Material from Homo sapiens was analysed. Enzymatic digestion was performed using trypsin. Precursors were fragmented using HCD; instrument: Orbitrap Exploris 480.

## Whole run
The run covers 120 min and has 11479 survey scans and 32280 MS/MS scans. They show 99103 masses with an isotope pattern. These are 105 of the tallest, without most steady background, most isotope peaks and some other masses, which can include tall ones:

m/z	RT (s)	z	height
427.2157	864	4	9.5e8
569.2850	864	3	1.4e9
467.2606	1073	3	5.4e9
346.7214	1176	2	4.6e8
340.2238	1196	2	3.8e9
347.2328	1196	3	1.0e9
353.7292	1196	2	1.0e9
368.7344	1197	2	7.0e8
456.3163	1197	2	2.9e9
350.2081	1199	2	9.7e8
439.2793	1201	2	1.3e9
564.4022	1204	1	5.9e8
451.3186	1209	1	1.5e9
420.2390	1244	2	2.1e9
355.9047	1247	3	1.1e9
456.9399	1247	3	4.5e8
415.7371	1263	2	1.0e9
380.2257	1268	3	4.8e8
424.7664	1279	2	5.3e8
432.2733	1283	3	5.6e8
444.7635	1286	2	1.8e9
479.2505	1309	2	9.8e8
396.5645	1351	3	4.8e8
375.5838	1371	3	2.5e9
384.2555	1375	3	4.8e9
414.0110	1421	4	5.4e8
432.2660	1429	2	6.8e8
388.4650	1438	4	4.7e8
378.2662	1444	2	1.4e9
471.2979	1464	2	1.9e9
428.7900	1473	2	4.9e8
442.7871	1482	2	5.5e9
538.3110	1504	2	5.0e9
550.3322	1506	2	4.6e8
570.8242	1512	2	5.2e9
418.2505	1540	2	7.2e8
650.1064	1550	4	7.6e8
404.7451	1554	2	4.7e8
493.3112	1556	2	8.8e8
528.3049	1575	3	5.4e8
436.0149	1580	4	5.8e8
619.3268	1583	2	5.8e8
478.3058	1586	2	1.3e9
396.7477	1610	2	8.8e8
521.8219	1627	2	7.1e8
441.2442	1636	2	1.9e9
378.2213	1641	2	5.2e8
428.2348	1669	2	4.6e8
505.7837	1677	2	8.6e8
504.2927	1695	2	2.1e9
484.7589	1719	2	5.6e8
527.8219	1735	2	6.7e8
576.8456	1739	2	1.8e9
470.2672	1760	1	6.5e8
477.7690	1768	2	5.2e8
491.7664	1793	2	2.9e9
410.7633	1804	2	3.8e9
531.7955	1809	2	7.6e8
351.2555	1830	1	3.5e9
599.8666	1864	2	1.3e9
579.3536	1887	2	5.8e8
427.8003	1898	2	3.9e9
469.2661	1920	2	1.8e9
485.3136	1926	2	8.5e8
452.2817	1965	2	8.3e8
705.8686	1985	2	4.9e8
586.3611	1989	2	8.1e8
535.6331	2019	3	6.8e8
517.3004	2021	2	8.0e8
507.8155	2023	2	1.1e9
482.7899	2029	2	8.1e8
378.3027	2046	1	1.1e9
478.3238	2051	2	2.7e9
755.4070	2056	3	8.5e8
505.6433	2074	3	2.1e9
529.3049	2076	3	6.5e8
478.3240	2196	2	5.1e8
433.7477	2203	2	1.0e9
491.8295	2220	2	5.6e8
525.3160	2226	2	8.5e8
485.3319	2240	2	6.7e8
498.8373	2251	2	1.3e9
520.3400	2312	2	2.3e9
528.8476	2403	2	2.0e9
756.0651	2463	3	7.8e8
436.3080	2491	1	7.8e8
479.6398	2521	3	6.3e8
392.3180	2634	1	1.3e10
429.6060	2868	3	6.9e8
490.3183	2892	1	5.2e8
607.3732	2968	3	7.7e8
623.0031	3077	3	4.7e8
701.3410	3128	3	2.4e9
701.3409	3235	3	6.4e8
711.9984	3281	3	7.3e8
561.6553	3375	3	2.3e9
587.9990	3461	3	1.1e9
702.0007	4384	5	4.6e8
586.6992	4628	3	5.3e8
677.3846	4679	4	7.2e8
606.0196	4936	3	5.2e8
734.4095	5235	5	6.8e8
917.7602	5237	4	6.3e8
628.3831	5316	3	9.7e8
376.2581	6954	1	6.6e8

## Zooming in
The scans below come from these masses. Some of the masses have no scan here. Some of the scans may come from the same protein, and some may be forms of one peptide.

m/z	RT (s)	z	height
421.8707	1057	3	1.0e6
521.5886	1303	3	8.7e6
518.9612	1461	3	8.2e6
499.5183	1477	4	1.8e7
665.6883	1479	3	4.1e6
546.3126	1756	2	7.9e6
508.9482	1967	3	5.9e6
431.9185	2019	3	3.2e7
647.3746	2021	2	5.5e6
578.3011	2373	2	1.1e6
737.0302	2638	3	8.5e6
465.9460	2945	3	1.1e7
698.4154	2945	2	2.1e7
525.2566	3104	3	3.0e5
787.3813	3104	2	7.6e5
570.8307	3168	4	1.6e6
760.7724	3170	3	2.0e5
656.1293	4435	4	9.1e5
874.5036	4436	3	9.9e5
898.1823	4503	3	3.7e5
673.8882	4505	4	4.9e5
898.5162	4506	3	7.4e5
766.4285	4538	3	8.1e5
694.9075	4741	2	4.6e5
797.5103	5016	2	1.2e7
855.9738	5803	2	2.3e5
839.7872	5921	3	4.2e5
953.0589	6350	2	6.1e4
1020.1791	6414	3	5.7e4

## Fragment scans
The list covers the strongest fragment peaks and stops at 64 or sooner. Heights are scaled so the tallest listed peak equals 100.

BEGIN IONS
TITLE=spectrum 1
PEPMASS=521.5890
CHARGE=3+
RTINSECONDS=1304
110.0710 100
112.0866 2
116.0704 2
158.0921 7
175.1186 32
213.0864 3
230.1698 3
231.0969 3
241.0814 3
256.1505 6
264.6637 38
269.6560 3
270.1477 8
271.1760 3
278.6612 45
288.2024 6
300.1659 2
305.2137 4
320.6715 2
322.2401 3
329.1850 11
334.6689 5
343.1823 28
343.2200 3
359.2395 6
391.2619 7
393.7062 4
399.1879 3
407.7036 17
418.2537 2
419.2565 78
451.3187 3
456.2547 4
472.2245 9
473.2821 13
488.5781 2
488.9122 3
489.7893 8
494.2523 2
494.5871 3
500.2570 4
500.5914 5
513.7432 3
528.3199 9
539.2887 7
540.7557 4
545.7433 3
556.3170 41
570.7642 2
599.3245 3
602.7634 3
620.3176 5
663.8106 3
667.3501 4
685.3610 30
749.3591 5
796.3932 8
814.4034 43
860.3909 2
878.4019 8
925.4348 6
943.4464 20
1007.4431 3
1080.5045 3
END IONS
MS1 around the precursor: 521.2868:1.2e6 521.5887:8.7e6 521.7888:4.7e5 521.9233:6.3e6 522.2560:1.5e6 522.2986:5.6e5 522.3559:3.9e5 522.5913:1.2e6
Fragment assignments: 175.1186 (y1) | 288.2024 (y2) | 359.2395 (y3) | 473.2821 (y4) | 620.3176 (y5) | 749.3591 (y6) | 878.4019 (y7) | 1007.4431 (y8) | 419.2565 (b1) | 556.3170 (b2) | 278.6612 (b2++) | 685.3610 (b3) | 343.1823 (b3++) | 814.4034 (b4) | 407.7036 (b4++) | 943.4464 (b5) | 472.2245 (b5++) | 545.7433 (b6++) | 602.7634 (b7++) | 158.0921 (y1-NH3) | 271.1760 (y2-NH3) | 456.2547 (y4-NH3) | 860.3909 (y7-H2O) | 1080.5045 (y9-CH4SO) | 539.2887 (b2-NH3) | 269.6560 (b2-H2O++) | 270.1477 (b2-NH3++) | 667.3501 (b3-H2O) | 334.6689 (b3-NH3++) | 796.3932 (b4-H2O) | 399.1879 (b4-NH3++) | 925.4348 (b5-H2O) | 391.2619 (a1) | 528.3199 (a2) | 500.2570 (parent-CH4SO+++) | 110.0710 (Imm-H) | 112.0866 (Imm-R-NH3) | 305.2137 (intact tag) | 500.5914 (parent-CH4SO+++ isotope)
Peptide call: [TMTpro]-NHEEEM[Oxidation]NALR
Probability: 99%

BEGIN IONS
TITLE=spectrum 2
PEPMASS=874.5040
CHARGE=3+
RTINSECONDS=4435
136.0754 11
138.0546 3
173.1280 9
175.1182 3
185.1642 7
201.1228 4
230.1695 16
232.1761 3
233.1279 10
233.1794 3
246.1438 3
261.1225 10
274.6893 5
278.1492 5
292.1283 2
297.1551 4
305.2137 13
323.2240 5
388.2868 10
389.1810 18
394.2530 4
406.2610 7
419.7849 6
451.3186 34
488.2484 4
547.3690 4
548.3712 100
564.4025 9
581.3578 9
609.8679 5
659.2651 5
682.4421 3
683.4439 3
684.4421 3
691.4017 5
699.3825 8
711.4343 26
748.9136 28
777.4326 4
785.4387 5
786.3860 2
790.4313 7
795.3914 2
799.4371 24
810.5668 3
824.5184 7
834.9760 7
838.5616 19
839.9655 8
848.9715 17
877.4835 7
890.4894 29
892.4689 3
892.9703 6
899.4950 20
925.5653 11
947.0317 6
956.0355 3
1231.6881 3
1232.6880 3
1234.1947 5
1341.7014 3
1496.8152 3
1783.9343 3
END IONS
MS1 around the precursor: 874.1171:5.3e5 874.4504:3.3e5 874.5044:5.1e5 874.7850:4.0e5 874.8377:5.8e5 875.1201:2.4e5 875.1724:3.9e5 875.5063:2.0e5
Fragment assignments: 451.3186 (y1) | 548.3712 (y2) | 274.6893 (y2++) | 711.4343 (y3) | 824.5184 (y4) | 925.5653 (y5) | 1783.9343 (y13) | 892.4689 (y13++) | 406.2610 (b1) | 838.5616 (b2) | 419.7849 (b2++) | 581.3578 (b5++) | 609.8679 (b6++) | 691.4017 (b7++) | 1496.8152 (b8) | 748.9136 (b8++) | 799.4371 (b9++) | 848.9715 (b10++) | 899.4950 (b11++) | 956.0355 (b12++) | 790.4313 (b9-H2O++) | 839.9655 (b10-H2O++) | 890.4894 (b11-H2O++) | 947.0317 (b12-H2O++) | 810.5668 (a2) | 173.1280 (int TV-CO) | 201.1228 (int TV) | 233.1279 (int YP-CO) | 261.1225 (int YP) | 659.2651 (int PPEGYD) | 136.0754 (Imm-Y) | 305.2137 (intact tag) | 892.9703 (y13++ isotope)
Peptide call: [TMTpro]-TK[TMTpro]PPEGYDTVTLYPK[TMTpro]
Probability: 99%

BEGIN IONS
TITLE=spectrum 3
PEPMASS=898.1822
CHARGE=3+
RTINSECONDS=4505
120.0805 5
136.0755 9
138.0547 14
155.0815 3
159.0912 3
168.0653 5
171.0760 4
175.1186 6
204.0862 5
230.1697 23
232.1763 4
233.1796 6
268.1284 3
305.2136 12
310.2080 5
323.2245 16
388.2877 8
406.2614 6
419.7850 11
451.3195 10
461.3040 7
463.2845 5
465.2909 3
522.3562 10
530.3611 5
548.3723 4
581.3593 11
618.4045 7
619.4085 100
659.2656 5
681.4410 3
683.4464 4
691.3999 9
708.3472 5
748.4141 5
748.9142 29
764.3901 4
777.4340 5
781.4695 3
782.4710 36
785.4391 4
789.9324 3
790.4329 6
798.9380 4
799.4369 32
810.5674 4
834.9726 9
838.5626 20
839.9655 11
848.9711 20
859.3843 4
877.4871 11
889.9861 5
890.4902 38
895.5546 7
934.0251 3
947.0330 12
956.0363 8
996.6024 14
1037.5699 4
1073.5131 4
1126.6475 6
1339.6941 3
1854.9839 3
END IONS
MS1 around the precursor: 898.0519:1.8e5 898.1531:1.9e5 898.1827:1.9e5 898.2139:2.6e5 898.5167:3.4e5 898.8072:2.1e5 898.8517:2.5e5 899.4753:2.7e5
Compared with scan 2, the neutral mass is about 71.03 Da heavier. Shared peaks include scan 2's b2, b2++, b5++, b7++, b8++, b9++, b10++ and b12++. Moved by the same mass, divided by the ion's charge: that scan's y1 to 522.3562 (y2 here), y2 to 619.4085 (y3 here), y2++ to 310.2080 (y3++ here), y3 to 782.4710 (y4 here), y4 to 895.5546 (y5 here).
Fragment assignments: 522.3562 (y2) | 619.4085 (y3) | 310.2080 (y3++) | 782.4710 (y4) | 895.5546 (y5) | 996.6024 (y6) | 1854.9839 (y14) | 406.2614 (b1) | 838.5626 (b2) | 419.7850 (b2++) | 581.3593 (b5++) | 691.3999 (b7++) | 748.9142 (b8++) | 799.4369 (b9++) | 848.9711 (b10++) | 956.0363 (b12++) | 1037.5699 (b13++) | 790.4329 (b9-H2O++) | 839.9655 (b10-H2O++) | 890.4902 (b11-H2O++) | 947.0330 (b12-H2O++) | 810.5674 (a2) | 530.3611 (int K[TMTpro]P) | 659.2656 (int PPEGYD) | 136.0755 (Imm-Y) | 305.2136 (intact tag)
Peptide call: [TMTpro]-TK[TMTpro]PPEGYDTVTLYPK[TMTpro]A
Probability: 99%

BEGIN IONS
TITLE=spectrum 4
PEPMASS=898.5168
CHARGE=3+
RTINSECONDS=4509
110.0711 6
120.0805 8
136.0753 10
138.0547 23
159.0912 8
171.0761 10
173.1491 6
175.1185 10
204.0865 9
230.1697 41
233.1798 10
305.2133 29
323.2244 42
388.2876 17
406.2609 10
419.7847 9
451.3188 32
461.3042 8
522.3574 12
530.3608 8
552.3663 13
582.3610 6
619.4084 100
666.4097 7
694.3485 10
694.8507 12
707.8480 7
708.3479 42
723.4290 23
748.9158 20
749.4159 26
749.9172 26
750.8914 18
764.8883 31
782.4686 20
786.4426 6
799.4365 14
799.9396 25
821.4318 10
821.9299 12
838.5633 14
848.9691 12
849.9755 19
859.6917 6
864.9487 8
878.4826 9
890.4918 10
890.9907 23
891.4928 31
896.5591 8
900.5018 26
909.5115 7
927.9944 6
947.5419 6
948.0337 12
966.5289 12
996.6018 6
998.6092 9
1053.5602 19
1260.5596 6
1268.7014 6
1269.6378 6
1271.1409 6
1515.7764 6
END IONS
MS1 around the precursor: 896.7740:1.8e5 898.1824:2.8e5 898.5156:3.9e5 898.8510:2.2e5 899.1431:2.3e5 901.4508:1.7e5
Fragment assignments: 522.3574 (y2) | 619.4084 (y3) | 782.4686 (y4) | 996.6018 (y6) | 927.9944 (y14++) | 406.2609 (b1) | 838.5633 (b2) | 419.7847 (b2++) | 748.9158 (b8++) | 799.4365 (b9++) | 848.9691 (b10++) | 821.9299 (y12-H2O++) | 890.4918 (b11-H2O++) | 890.9907 (b11-NH3++) | 136.0753 (Imm-Y) | 305.2133 (intact tag) | 749.4159 (b8++ isotope) | 749.9172 (b8++ 2nd isotope) | 799.9396 (b9++ isotope) | 891.4928 (b11-NH3++ isotope)
Peptide call: [TMTpro]-TK[TMTpro]PPEGYDTVTLYPK[TMTpro]A selected as M+1
Probability: 99%

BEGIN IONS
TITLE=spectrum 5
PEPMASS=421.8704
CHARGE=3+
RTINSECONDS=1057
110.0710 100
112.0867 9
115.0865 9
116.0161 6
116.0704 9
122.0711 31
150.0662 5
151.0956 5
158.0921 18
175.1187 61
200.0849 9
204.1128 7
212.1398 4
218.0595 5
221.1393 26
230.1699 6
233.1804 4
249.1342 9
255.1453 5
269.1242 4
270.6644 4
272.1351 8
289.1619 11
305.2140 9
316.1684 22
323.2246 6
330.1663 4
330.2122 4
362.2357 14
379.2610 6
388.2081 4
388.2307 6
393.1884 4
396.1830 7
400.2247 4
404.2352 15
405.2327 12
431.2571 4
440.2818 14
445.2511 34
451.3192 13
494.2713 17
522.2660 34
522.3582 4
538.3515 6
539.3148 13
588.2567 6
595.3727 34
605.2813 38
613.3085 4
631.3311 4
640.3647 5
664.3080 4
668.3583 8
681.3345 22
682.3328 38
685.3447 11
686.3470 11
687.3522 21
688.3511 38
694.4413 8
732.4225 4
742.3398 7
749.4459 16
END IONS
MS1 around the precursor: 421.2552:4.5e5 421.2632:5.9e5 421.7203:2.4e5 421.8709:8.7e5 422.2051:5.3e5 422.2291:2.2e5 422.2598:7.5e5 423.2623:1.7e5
Fragment assignments: 175.1187 (y1) | 289.1619 (y3) | 388.2307 (y4) | 445.2511 (y5) | 605.2813 (y6) | 742.3398 (y7) | 362.2357 (b1) | 522.2660 (b2) | 330.1663 (b3++) | 158.0921 (y1-NH3) | 272.1351 (y3-NH3) | 588.2567 (y6-NH3) | 494.2713 (a2) | 631.3311 (a3) | 218.0595 (int C[Carbamidomethyl]G) | 110.0710 (Imm-H) | 112.0867 (Imm-R-NH3) | 305.2140 (intact tag)
Peptide call: [TMTpro]-GC[Carbamidomethyl]HC[Carbamidomethyl]GVGGR
Probability: 99%

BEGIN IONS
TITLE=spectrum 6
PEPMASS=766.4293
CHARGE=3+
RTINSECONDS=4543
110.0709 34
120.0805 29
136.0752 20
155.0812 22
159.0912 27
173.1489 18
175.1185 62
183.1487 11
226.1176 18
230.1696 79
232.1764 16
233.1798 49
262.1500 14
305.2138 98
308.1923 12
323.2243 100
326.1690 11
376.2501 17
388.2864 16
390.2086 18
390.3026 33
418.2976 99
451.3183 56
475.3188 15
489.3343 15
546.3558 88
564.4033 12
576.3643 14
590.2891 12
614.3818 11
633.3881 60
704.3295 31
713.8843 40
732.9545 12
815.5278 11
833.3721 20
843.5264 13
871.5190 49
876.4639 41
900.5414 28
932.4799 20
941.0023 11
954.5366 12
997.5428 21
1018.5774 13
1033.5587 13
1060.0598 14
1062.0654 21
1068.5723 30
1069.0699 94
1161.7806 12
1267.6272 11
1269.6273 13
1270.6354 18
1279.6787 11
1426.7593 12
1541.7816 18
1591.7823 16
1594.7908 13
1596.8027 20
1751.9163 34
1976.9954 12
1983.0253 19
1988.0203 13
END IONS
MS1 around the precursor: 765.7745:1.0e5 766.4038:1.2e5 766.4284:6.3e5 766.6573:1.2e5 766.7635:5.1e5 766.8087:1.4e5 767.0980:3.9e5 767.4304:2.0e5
Fragment assignments: 175.1185 (y1) | 262.1500 (y2) | 390.2086 (y3) | 590.2891 (y5) | 704.3295 (y6) | 1279.6787 (y8) | 1426.7593 (y9) | 713.8843 (y9++) | 1541.7816 (y10) | 1751.9163 (y12) | 876.4639 (y12++) | 418.2976 (b1) | 546.3558 (b2) | 871.5190 (b5) | 1018.5774 (b6) | 954.5366 (b11++) | 390.3026 (a1) | 843.5264 (a5) | 326.1690 (int PLD) | 120.0805 (Imm-F) | 305.2138 (intact tag)
Peptide call: [TMTpro]-LQPLDFK[TMTpro]E[Methyl]NAEQSR
Probability: 65%

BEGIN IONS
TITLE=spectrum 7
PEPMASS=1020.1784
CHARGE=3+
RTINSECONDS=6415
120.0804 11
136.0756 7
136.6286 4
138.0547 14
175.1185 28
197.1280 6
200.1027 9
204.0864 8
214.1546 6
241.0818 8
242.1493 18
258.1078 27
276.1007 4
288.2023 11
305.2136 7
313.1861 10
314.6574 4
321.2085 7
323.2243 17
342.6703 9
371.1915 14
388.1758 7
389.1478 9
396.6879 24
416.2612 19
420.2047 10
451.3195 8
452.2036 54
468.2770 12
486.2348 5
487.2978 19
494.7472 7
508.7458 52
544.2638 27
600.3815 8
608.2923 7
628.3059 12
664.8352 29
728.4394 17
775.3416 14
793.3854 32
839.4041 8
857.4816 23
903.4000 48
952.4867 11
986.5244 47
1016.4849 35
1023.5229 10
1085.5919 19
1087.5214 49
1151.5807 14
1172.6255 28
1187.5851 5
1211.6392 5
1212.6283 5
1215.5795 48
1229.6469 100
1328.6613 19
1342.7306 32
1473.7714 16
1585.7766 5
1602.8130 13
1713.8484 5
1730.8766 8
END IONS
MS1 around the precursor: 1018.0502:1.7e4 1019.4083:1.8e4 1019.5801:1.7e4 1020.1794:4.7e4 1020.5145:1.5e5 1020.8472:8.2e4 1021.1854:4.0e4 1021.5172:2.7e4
Fragment assignments: 175.1185 (y1) | 288.2023 (y2) | 416.2612 (y3) | 487.2978 (y4) | 600.3815 (y5) | 728.4394 (y6) | 857.4816 (y7) | 986.5244 (y8) | 1085.5919 (y9) | 1172.6255 (y10) | 1229.6469 (y11) | 1342.7306 (y12) | 1473.7714 (y13) | 1602.8130 (y14) | 1730.8766 (y15) | 468.2770 (b1) | 628.3059 (b2) | 775.3416 (b3) | 903.4000 (b4) | 1016.4849 (b5) | 1087.5214 (b6) | 1215.5795 (b7) | 1328.6613 (b8) | 1585.7766 (b10) | 1211.6392 (y11-H2O) | 1212.6283 (y11-NH3) | 1713.8484 (y15-NH3) | 839.4041 (b4-CH4SO) | 952.4867 (b5-CH4SO) | 1023.5229 (b6-CH4SO) | 1151.5807 (b7-CH4SO) | 1187.5851 (a7) | 200.1027 (int AQ) | 214.1546 (int QL-CO) | 242.1493 (int QL) | 258.1078 (int QE) | 276.1007 (int M[Oxidation]Q) | 313.1861 (int QLA) | 371.1915 (int IQE) | 389.1478 (int QEM) | 136.0756 (Imm-Y) | 305.2136 (intact tag)
Peptide call: [TMTpro]-YC[Carbamidomethyl]M[Oxidation]QLAQIQEMIGSVEEQLAQLR
Probability: 99%

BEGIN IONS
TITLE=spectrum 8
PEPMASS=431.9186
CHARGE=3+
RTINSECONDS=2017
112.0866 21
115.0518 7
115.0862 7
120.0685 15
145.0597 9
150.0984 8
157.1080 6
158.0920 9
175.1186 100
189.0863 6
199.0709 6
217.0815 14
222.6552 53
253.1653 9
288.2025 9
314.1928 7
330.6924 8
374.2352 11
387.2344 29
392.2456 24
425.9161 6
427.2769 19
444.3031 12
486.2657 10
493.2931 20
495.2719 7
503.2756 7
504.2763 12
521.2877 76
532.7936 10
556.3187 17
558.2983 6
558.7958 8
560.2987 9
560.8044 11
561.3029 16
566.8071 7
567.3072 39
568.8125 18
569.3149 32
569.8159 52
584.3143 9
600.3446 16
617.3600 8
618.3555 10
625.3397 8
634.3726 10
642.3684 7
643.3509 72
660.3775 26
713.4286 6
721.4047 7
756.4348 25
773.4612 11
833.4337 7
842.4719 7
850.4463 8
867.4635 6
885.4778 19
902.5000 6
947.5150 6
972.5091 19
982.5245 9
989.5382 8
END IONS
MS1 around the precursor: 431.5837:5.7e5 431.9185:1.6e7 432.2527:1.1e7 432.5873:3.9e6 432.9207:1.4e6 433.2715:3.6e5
Fragment assignments: 175.1186 (y1) | 444.3031 (y3) | 222.6552 (y3++) | 660.3775 (y5) | 330.6924 (y5++) | 773.4612 (y6) | 387.2344 (y6++) | 902.5000 (y7) | 392.2456 (b1) | 521.2877 (b2) | 634.3726 (b3) | 721.4047 (b4) | 850.4463 (b5) | 157.1080 (y1-H2O) | 158.0920 (y1-NH3) | 314.1928 (y2-NH3) | 427.2769 (y3-NH3) | 556.3187 (y4-NH3) | 642.3684 (y5-H2O) | 643.3509 (y5-NH3) | 756.4348 (y6-NH3) | 885.4778 (y7-NH3) | 503.2756 (b2-H2O) | 493.2931 (a2) | 425.9161 (parent-H2O+++) | 189.0863 (int SE-CO) | 199.0709 (int SE-H2O) | 217.0815 (int SE) | 486.2657 (int SELR) | 112.0866 (Imm-R-NH3)
Peptide call: [TMTpro]-SEISELRR
Probability: 95%

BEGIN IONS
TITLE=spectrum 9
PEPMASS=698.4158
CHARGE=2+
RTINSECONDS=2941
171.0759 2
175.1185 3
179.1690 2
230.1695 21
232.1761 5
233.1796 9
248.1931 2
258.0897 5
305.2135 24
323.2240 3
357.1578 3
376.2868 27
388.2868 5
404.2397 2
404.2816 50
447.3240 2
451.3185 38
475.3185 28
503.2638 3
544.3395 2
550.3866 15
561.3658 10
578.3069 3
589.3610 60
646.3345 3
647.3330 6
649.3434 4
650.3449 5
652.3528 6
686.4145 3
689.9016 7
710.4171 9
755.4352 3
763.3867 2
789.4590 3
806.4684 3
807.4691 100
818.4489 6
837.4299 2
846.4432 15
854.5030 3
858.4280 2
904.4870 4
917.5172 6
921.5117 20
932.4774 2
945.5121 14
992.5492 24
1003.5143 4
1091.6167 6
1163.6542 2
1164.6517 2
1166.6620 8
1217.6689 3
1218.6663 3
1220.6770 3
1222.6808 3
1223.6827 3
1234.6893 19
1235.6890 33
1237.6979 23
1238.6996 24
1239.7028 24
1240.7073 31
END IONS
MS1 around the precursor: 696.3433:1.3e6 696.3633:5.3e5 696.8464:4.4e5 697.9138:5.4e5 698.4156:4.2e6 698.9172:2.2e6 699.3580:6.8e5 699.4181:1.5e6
Fragment assignments: 451.3185 (y1) | 550.3866 (y2) | 710.4171 (y3) | 807.4691 (y4) | 404.2397 (y4++) | 921.5117 (y5) | 992.5492 (y6) | 404.2816 (b1) | 475.3185 (b2) | 589.3610 (b3) | 686.4145 (b4) | 846.4432 (b5) | 945.5121 (b6) | 789.4590 (y4-H2O) | 904.4870 (y5-NH3) | 376.2868 (a1) | 447.3240 (a2) | 561.3658 (a3) | 818.4489 (a5) | 917.5172 (a6) | 689.9016 (parent-NH3++) | 258.0897 (int PC[Carbamidomethyl]) | 357.1578 (int PC[Carbamidomethyl]V) | 305.2135 (intact tag)
Peptide call: [TMTpro]-VANPC[Carbamidomethyl]VK[TMTpro]
Probability: 99%

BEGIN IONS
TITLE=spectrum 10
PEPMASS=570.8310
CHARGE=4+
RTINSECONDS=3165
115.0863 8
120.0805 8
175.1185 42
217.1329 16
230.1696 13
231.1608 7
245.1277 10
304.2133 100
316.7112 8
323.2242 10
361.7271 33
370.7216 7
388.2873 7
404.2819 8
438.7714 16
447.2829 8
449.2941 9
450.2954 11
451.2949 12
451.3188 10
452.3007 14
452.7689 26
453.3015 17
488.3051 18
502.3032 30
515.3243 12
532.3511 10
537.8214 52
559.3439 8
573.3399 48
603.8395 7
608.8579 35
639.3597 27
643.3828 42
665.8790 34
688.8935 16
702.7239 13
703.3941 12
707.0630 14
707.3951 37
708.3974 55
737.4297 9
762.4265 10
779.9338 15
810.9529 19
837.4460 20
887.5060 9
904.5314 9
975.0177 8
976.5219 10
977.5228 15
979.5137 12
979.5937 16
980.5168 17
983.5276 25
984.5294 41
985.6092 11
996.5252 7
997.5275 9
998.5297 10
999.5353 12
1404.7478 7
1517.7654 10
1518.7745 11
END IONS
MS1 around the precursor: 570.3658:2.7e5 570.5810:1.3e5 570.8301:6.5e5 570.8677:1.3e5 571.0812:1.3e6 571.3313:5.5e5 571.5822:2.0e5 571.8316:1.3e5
Fragment assignments: 175.1185 (y1) | 304.2133 (y2++) | 361.7271 (y3++) | 603.8395 (y8++) | 639.3597 (y9++) | 688.8935 (y10++) | 762.4265 (y11++) | 810.9529 (y12++) | 231.1608 (b1++) | 532.3511 (b2) | 904.5314 (b5) | 452.7689 (b5++) | 502.3032 (b6++) | 537.8214 (b7++) | 573.3399 (b8++) | 608.8579 (b9++) | 665.8790 (b10++) | 779.9338 (b12++) | 837.4460 (b13++) | 515.3243 (b2-NH3) | 643.3828 (b3-NH3) | 370.7216 (b4-NH3++) | 887.5060 (b5-NH3) | 217.1329 (int PF-CO) | 245.1277 (int PF) | 120.0805 (Imm-F)
Peptide call: [TMTpro]-RAQPFVAAANIDDK[TMTpro]R
Probability: 99%

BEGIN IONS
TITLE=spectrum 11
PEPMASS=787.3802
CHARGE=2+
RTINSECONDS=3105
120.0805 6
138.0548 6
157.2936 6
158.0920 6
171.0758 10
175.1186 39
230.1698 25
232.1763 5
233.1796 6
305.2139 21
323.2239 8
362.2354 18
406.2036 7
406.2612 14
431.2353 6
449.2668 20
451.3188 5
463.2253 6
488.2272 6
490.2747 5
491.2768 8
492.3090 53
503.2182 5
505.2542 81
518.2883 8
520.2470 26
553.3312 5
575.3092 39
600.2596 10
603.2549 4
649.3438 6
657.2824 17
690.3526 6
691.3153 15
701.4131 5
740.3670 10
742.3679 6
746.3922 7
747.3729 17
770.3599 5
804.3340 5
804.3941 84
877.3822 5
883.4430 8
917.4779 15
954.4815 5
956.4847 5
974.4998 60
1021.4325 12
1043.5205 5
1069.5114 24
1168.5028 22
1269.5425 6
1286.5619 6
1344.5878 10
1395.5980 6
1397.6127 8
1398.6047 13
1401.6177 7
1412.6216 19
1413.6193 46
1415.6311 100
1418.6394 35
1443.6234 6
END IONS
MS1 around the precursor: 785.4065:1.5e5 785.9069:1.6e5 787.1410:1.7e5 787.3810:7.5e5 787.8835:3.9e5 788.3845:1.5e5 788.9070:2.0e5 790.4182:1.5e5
Fragment assignments: 175.1186 (y1) | 406.2036 (y4) | 463.2253 (y5) | 520.2470 (y6) | 690.3526 (y8) | 747.3729 (y9) | 804.3941 (y10) | 917.4779 (y11) | 974.4998 (y12) | 362.2354 (b1) | 449.2668 (b2) | 600.2596 (b3) | 657.2824 (b4) | 770.3599 (b5) | 158.0920 (y1-NH3) | 503.2182 (y6-NH3) | 956.4847 (y12-H2O) | 742.3679 (a5) | 305.2139 (intact tag)
Peptide call: [TMTpro]-GSC[Trioxidation]GIGGGIGGGSSR
Probability: 90%

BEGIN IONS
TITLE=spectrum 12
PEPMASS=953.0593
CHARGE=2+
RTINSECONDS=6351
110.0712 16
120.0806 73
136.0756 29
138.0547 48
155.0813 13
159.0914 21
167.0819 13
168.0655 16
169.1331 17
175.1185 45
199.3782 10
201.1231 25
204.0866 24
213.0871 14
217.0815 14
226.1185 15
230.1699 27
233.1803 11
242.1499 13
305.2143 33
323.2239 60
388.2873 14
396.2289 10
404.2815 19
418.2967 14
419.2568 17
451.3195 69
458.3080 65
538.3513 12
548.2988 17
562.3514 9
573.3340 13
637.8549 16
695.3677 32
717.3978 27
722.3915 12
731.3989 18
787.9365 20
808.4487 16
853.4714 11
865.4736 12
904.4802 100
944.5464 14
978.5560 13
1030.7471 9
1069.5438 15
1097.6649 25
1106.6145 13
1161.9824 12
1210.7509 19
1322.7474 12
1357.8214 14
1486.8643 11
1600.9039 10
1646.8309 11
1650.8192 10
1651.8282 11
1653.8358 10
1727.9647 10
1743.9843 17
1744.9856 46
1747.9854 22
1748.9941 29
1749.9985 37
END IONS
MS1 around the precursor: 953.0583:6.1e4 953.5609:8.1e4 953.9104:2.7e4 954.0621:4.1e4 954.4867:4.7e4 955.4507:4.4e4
Fragment assignments: 175.1185 (y1) | 458.3080 (y4) | 573.3340 (y5) | 1097.6649 (y10) | 1210.7509 (y11) | 1357.8214 (y12) | 1486.8643 (y13) | 419.2568 (b1) | 548.2988 (b2) | 695.3677 (b3) | 808.4487 (b4) | 865.4736 (b5) | 978.5560 (b6) | 1106.6145 (b7) | 944.5464 (parent-NH3++) | 120.0806 (Imm-F) | 305.2143 (intact tag)
Peptide call: [TMTpro]-NEFIGLQLLDVLAR
Probability: 99%

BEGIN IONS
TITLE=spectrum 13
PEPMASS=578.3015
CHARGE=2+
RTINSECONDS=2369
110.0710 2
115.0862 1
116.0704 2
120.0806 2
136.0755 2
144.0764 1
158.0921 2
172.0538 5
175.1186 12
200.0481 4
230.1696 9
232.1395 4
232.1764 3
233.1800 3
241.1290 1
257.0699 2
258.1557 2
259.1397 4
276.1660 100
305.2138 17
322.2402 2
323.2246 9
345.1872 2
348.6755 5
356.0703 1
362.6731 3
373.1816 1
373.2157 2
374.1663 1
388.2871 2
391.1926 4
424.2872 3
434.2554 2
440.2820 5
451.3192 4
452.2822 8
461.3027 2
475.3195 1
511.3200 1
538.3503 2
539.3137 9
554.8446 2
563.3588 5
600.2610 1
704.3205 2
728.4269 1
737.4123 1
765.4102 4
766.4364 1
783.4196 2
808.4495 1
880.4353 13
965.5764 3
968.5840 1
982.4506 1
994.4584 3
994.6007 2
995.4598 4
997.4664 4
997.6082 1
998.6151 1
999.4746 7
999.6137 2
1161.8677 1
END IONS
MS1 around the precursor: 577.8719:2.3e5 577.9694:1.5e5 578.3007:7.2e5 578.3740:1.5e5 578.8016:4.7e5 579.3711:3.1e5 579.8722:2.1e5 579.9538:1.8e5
Fragment assignments: 175.1186 (y1) | 276.1660 (y2) | 391.1926 (y3) | 704.3205 (y6) | 452.2822 (b1) | 539.3137 (b2) | 765.4102 (b4) | 880.4353 (b5) | 158.0921 (y1-NH3) | 258.1557 (y2-H2O) | 259.1397 (y2-NH3) | 373.1816 (y3-H2O) | 374.1663 (y3-NH3) | 600.2610 (y5-NH3) | 424.2872 (a1) | 511.3200 (a2) | 737.4123 (a4) | 120.0806 (Imm-F) | 305.2138 (intact tag)
Peptide call: [TMTpro]-FSPEN[Deamidated]TR
Probability: 99%

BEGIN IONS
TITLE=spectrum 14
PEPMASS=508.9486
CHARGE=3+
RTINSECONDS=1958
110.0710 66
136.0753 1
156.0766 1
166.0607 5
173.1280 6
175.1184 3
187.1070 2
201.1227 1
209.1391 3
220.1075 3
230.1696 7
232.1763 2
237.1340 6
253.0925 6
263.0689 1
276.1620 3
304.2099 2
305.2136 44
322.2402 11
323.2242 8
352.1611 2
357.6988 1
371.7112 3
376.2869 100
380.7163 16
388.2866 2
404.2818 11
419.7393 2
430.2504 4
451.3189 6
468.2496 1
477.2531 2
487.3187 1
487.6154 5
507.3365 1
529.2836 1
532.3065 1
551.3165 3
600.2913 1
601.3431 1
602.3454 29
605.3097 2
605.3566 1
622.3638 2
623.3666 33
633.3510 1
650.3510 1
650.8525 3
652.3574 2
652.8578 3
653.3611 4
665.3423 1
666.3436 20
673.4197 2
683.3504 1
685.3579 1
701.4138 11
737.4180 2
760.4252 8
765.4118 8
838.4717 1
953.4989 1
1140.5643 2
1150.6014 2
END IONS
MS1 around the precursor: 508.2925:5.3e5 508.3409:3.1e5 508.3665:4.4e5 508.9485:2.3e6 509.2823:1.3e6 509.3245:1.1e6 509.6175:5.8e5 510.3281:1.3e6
Fragment assignments: 451.3189 (y1) | 623.3666 (y3) | 760.4252 (y4) | 380.7163 (y4++) | 430.2504 (y5++) | 404.2818 (b1) | 551.3165 (b2) | 666.3436 (b3) | 765.4118 (b4) | 605.3566 (y3-H2O) | 371.7112 (y4-H2O++) | 487.3187 (b2-CH4SO) | 602.3454 (b3-CH4SO) | 701.4138 (b4-CH4SO) | 838.4717 (b5-CH4SO) | 953.4989 (b6-CH4SO) | 376.2869 (a1) | 737.4180 (a4) | 487.6154 (parent-CH4SO+++) | 209.1391 (int VH-CO) | 237.1340 (int VH) | 253.0925 (int HD) | 263.0689 (int M[Oxidation]D) | 352.1611 (int DVH) | 110.0710 (Imm-H) | 305.2136 (intact tag)
Peptide call: [TMTpro]-VM[Oxidation]DVHDGK[TMTpro]
Probability: 99%

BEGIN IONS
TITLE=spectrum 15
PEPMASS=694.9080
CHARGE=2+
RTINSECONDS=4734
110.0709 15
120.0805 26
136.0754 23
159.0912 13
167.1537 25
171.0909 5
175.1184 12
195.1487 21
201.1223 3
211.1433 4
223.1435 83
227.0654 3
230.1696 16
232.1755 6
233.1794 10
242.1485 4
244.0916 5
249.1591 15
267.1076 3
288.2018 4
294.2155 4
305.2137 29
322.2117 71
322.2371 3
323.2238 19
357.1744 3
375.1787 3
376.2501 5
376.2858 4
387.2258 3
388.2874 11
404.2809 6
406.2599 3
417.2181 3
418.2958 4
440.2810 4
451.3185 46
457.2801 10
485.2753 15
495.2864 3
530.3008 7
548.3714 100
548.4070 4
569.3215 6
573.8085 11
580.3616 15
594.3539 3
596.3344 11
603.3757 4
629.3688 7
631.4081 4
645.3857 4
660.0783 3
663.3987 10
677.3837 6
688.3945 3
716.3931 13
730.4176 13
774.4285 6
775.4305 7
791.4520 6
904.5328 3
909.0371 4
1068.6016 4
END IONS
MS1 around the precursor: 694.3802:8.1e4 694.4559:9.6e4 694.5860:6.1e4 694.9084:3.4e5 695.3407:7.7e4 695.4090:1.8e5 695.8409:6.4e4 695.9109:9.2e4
Fragment assignments: none
Peptide call: none found

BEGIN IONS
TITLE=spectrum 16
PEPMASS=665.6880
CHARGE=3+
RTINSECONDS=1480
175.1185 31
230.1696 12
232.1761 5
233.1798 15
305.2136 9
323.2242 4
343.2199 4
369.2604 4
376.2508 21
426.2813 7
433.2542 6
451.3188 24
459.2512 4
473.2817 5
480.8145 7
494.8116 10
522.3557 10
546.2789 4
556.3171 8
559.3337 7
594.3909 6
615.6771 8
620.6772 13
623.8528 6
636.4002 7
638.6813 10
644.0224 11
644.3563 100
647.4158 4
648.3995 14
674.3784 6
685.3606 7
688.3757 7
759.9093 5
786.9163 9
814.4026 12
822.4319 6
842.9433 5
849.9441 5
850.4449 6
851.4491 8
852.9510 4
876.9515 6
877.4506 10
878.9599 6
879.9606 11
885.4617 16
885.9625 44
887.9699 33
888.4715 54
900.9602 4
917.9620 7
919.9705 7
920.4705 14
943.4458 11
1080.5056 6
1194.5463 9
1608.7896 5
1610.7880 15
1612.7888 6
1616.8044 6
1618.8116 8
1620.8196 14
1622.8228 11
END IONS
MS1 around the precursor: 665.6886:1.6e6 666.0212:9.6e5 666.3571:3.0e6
Relative to scan 1, the neutral mass is about 432.30 Da heavier. The peaks in common include that scan's y1 and y4. Moved by the same mass, divided by the ion's charge: scan 1's b2++ to 494.8116 (b3++ here), b3++ to 559.3337 (b4++ here), b4++ to 623.8528 (b5++ here), b5++ to 688.3757 (b6++ here).
Fragment assignments: 175.1185 (y1) | 473.2817 (y4) | 369.2604 (b1++) | 426.2813 (b2++) | 494.8116 (b3++) | 559.3337 (b4++) | 623.8528 (b5++) | 688.3757 (b6++) | 556.3171 (y5-CH4SO) | 685.3606 (y6-CH4SO) | 814.4026 (y7-CH4SO) | 943.4458 (y8-CH4SO) | 1080.5056 (y9-CH4SO) | 1194.5463 (y10-CH4SO) | 1618.8116 (b8-H2O) | 644.3563 (parent-CH4SO+++) | 305.2136 (intact tag)
Peptide call: [TMTpro]-K[TMTpro]NHEEEM[Oxidation]NALR
Probability: 90%

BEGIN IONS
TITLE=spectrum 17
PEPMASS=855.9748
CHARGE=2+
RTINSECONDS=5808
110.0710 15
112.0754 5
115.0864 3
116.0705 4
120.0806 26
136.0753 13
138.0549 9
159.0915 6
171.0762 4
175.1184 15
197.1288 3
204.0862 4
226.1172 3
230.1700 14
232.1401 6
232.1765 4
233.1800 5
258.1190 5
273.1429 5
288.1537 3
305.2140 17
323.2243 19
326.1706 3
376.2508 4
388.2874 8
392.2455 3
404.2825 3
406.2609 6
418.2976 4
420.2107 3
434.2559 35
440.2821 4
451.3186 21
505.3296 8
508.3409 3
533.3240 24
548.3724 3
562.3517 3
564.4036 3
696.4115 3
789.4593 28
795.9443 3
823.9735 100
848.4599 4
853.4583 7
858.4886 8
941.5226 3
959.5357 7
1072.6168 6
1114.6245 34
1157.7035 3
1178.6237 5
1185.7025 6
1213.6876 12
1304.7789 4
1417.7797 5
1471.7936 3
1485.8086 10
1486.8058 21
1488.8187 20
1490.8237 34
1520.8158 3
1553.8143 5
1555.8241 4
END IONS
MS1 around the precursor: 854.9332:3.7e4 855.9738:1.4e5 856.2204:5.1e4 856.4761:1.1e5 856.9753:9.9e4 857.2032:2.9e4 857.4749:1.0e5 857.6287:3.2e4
Fragment assignments: 175.1184 (y1) | 232.1401 (y2) | 853.4583 (y7) | 1178.6237 (y10) | 434.2559 (b1) | 533.3240 (b2) | 858.4886 (b5) | 959.5357 (b6) | 1072.6168 (b7) | 1185.7025 (b8) | 789.4593 (y7-CH4SO) | 1114.6245 (y10-CH4SO) | 1213.6876 (y11-CH4SO) | 941.5226 (b6-H2O) | 406.2609 (a1) | 505.3296 (a2) | 1157.7035 (a8) | 823.9735 (parent-CH4SO++) | 326.1706 (int PLN[Deamidated]) | 120.0806 (Imm-F) | 305.2140 (intact tag)
Peptide call: [TMTpro]-EVPLN[Deamidated]TIIFM[Oxidation]GR
Probability: 95%

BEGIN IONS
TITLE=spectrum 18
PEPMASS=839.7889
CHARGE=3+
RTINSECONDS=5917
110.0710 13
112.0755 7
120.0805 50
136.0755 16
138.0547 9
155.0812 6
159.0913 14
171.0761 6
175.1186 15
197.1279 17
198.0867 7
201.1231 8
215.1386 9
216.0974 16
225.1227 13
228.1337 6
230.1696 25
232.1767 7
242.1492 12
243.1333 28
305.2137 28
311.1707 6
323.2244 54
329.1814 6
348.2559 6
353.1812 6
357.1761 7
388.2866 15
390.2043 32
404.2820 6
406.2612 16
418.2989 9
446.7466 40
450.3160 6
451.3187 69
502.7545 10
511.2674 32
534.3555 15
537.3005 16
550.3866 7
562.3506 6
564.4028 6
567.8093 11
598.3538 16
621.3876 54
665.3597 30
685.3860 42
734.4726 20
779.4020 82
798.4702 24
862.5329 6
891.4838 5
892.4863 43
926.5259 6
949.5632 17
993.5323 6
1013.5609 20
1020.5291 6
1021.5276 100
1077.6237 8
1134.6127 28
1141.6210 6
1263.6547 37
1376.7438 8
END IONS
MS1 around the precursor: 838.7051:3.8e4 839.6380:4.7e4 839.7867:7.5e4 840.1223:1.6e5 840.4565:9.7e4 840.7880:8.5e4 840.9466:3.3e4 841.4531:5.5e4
Fragment assignments: 451.3187 (y1) | 598.3538 (y2) | 685.3860 (y3) | 798.4702 (y4) | 926.5259 (y5) | 1013.5609 (y6) | 1141.6210 (y7) | 406.2612 (b1) | 537.3005 (b2) | 665.3597 (b3) | 779.4020 (b4) | 892.4863 (b5) | 1021.5276 (b6) | 1134.6127 (b7) | 1263.6547 (b8) | 1376.7438 (b9) | 534.3555 (y2-CH4SO) | 621.3876 (y3-CH4SO) | 734.4726 (y4-CH4SO) | 862.5329 (y5-CH4SO) | 949.5632 (y6-CH4SO) | 1077.6237 (y7-CH4SO) | 993.5323 (a6) | 198.0867 (int QS-H2O) | 201.1231 (int LS) | 215.1386 (int LE-CO) | 216.0974 (int QS) | 225.1227 (int LE-H2O) | 228.1337 (int NL) | 242.1492 (int LQ) | 243.1333 (int LE) | 311.1707 (int LQS-H2O) | 329.1814 (int LQS) | 357.1761 (int NLE) | 305.2137 (intact tag)
Peptide call: [TMTpro]-TMQNLEIELQSQLSM[Oxidation]K[TMTpro]
Probability: 99%

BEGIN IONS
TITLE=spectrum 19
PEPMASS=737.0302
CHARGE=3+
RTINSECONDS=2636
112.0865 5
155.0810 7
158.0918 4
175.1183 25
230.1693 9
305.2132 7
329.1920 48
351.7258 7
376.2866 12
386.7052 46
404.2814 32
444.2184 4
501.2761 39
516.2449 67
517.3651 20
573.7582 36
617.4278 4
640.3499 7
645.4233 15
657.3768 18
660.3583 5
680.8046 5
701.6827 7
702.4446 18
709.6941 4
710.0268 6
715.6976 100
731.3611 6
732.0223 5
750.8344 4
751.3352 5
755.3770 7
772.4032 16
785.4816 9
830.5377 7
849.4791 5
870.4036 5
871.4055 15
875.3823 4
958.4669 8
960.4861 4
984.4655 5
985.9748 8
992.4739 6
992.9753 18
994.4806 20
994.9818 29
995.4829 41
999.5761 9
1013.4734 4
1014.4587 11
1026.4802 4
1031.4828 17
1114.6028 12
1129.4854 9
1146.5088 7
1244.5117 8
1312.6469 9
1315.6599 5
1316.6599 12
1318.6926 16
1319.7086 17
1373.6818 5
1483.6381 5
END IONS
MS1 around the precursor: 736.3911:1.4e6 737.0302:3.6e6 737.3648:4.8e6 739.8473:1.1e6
Fragment assignments: 175.1183 (y1) | 501.2761 (y5) | 657.3768 (y6) | 329.1920 (y6++) | 772.4032 (y7) | 386.7052 (y7++) | 444.2184 (y8++) | 1031.4828 (y10) | 516.2449 (y10++) | 1146.5088 (y11) | 573.7582 (y11++) | 680.8046 (y13++) | 404.2814 (b1) | 517.3651 (b2) | 645.4233 (b3) | 702.4446 (b4) | 849.4791 (b5) | 158.0918 (y1-NH3) | 640.3499 (y6-NH3) | 755.3770 (y7-NH3) | 870.4036 (y8-NH3) | 1013.4734 (y10-H2O) | 1014.4587 (y10-NH3) | 1129.4854 (y11-NH3) | 1244.5117 (y12-NH3) | 785.4816 (b5-CH4SO) | 999.5761 (b7-CH4SO) | 1114.6028 (b8-CH4SO) | 1373.6818 (b11-CH4SO) | 376.2866 (a1) | 617.4278 (a3) | 715.6976 (parent-CH4SO+++) | 731.3611 (parent-NH3+++) | 112.0865 (Imm-R-NH3) | 305.2132 (intact tag)
Peptide call: [TMTpro]-VLQGM[Oxidation]VDDGSDDRPAGTR
Probability: 99%

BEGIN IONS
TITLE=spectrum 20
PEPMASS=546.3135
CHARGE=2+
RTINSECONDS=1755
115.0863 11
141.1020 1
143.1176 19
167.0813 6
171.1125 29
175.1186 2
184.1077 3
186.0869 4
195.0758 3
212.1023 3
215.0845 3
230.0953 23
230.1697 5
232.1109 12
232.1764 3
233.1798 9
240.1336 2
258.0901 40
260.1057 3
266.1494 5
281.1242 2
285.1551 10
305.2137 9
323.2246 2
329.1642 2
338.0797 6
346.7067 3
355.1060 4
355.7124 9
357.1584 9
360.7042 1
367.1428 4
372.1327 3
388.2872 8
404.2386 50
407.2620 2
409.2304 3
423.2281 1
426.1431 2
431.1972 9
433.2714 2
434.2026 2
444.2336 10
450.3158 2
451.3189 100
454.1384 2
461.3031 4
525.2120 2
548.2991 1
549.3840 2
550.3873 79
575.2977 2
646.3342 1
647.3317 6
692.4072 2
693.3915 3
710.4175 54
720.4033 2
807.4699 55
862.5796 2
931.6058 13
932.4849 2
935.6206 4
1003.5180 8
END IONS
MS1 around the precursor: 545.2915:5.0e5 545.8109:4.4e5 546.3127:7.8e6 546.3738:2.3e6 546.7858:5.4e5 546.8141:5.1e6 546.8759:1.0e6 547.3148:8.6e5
Compared with scan 9, the neutral mass is about 304.20 Da lighter. The peaks in common include that scan's y1, y2, y3, y4 and y4++. Shifted by that mass: that scan's b2 to 171.1125, b3 to 285.1551.
Fragment assignments: 451.3189 (y1) | 550.3873 (y2) | 710.4175 (y3) | 807.4699 (y4) | 404.2386 (y4++) | 171.1125 (b2) | 285.1551 (b3) | 692.4072 (y3-H2O) | 693.3915 (y3-NH3) | 525.2120 (b5-NH3) | 143.1176 (a2) | 184.1077 (int NP-CO) | 186.0869 (int AN) | 212.1023 (int NP) | 230.0953 (int PC[Carbamidomethyl]-CO) | 232.1109 (int C[Carbamidomethyl]V-CO) | 258.0901 (int PC[Carbamidomethyl]) | 260.1057 (int C[Carbamidomethyl]V) | 357.1584 (int PC[Carbamidomethyl]V) | 372.1327 (int NPC[Carbamidomethyl]) | 305.2137 (intact tag)
Peptide call: VANPC[Carbamidomethyl]VK[TMTpro]
Probability: 98%

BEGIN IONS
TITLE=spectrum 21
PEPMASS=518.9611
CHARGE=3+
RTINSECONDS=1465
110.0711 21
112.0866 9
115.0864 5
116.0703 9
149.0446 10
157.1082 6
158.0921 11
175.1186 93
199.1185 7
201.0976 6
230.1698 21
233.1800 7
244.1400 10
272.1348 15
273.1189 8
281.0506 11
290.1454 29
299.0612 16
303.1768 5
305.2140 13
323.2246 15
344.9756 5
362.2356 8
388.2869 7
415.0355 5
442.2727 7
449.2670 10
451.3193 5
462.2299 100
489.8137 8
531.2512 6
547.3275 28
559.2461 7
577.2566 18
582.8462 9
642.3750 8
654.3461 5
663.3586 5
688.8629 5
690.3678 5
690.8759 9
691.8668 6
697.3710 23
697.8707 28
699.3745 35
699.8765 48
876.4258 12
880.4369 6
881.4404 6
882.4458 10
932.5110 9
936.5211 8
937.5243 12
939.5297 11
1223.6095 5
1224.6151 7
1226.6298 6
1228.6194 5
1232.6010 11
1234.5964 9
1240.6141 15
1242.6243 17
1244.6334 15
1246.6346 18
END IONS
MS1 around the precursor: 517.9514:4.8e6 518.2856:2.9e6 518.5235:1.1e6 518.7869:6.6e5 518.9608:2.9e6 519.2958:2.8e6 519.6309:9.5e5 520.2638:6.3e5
Fragment assignments: 175.1186 (y1) | 290.1454 (y2) | 462.2299 (y4) | 577.2566 (y5) | 362.2356 (b1) | 449.2670 (b2) | 489.8137 (b4++) | 547.3275 (b5++) | 582.8462 (b6++) | 157.1082 (y1-H2O) | 158.0921 (y1-NH3) | 272.1348 (y2-H2O) | 273.1189 (y2-NH3) | 559.2461 (y5-H2O) | 112.0866 (Imm-R-NH3) | 305.2140 (intact tag)
Peptide call: [TMTpro]-GSPK[TMTpro]DATDR
Probability: 99%

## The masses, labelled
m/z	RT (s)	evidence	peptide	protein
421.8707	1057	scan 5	[TMTpro]-GC[Carbamidomethyl]HC[Carbamidomethyl]GVGGR	PLA2G2A
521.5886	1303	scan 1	[TMTpro]-NHEEEM[Oxidation]NALR	KRT14 (or a close relative), a contaminant
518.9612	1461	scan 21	[TMTpro]-GSPK[TMTpro]DATDR	PLA2G2A
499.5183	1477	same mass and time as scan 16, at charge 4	[TMTpro]-K[TMTpro]NHEEEM[Oxidation]NALR	KRT14 (or a close relative), a contaminant
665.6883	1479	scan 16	[TMTpro]-K[TMTpro]NHEEEM[Oxidation]NALR	KRT14 (or a close relative), a contaminant
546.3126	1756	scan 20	VANPC[Carbamidomethyl]VK[TMTpro]	SERPINC1
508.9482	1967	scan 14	[TMTpro]-VM[Oxidation]DVHDGK[TMTpro]	KRT14 (or a close relative), a contaminant
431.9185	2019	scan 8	[TMTpro]-SEISELRR	KRT14 (or a close relative), a contaminant
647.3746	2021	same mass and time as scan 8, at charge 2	[TMTpro]-SEISELRR	KRT14 (or a close relative), a contaminant
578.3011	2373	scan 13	[TMTpro]-FSPEN[Deamidated]TR	SERPINC1
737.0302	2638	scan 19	[TMTpro]-VLQGM[Oxidation]VDDGSDDRPAGTR	PDLIM3 (or a close relative)
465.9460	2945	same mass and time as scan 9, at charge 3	[TMTpro]-VANPC[Carbamidomethyl]VK[TMTpro]	SERPINC1
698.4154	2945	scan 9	[TMTpro]-VANPC[Carbamidomethyl]VK[TMTpro]	SERPINC1
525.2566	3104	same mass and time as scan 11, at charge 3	[TMTpro]-GSC[Trioxidation]GIGGGIGGGSSR	KRT14 (or a close relative), a contaminant
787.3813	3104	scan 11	[TMTpro]-GSC[Trioxidation]GIGGGIGGGSSR	KRT14 (or a close relative), a contaminant
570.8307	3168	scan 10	[TMTpro]-RAQPFVAAANIDDK[TMTpro]R	PDLIM3 (or a close relative)
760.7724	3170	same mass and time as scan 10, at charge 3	[TMTpro]-RAQPFVAAANIDDK[TMTpro]R	PDLIM3 (or a close relative)
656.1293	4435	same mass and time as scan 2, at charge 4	[TMTpro]-TK[TMTpro]PPEGYDTVTLYPK[TMTpro]	PDLIM3 (or a close relative)
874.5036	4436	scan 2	[TMTpro]-TK[TMTpro]PPEGYDTVTLYPK[TMTpro]	PDLIM3 (or a close relative)
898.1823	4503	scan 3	[TMTpro]-TK[TMTpro]PPEGYDTVTLYPK[TMTpro]A	PDLIM3 (or a close relative)
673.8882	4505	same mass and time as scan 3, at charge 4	[TMTpro]-TK[TMTpro]PPEGYDTVTLYPK[TMTpro]A	PDLIM3 (or a close relative)
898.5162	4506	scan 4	[TMTpro]-TK[TMTpro]PPEGYDTVTLYPK[TMTpro]A selected as M+1	PDLIM3 (or a close relative)
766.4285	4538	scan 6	[TMTpro]-LQPLDFK[TMTpro]E[Methyl]NAEQSR (uncertain)	SERPINC1, if the peptide is right
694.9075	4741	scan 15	unlabelled	-
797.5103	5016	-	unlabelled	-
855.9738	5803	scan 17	[TMTpro]-EVPLN[Deamidated]TIIFM[Oxidation]GR	SERPINC1
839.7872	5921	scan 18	[TMTpro]-TMQNLEIELQSQLSM[Oxidation]K[TMTpro]	KRT14 (or a close relative), a contaminant
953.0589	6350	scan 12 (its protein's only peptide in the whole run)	[TMTpro]-NEFIGLQLLDVLAR	INF2 (rests on one peptide)
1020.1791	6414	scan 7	[TMTpro]-YC[Carbamidomethyl]M[Oxidation]QLAQIQEMIGSVEEQLAQLR	KRT14 (or a close relative), a contaminant

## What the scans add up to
- Scans 1, 7, 8, 11, 14, 16 and 18: 7 peptides of Keratin, type I cytoskeletal 14 (KRT14, P02533), a common contaminant. These scans cover residues 16-30, 251-261, 329-352, 366-388 and 452-459 of its 472 residues. 4 of the peptides could also come from a close relative.
- Scans 2, 3, 4, 10 and 19: 4 peptides of Isoform 2 of PDZ and LIM domain protein 3 (PDLIM3, Q53GG5-2). These scans cover residues 122-136, 207-224 and 301-316 of its 316 residues. Each could also come from a close relative.
- Scans 5 and 21: 2 peptides of Phospholipase A2, membrane associated (PLA2G2A, P14555). These scans cover residues 45-62 of its 144 residues.
- Scans 9, 13, 17 and 20: 3 peptides of Antithrombin-III (SERPINC1, P01008). These scans cover residues 261-267 and 446-464 of its 464 residues. Scan 6 may belong here too.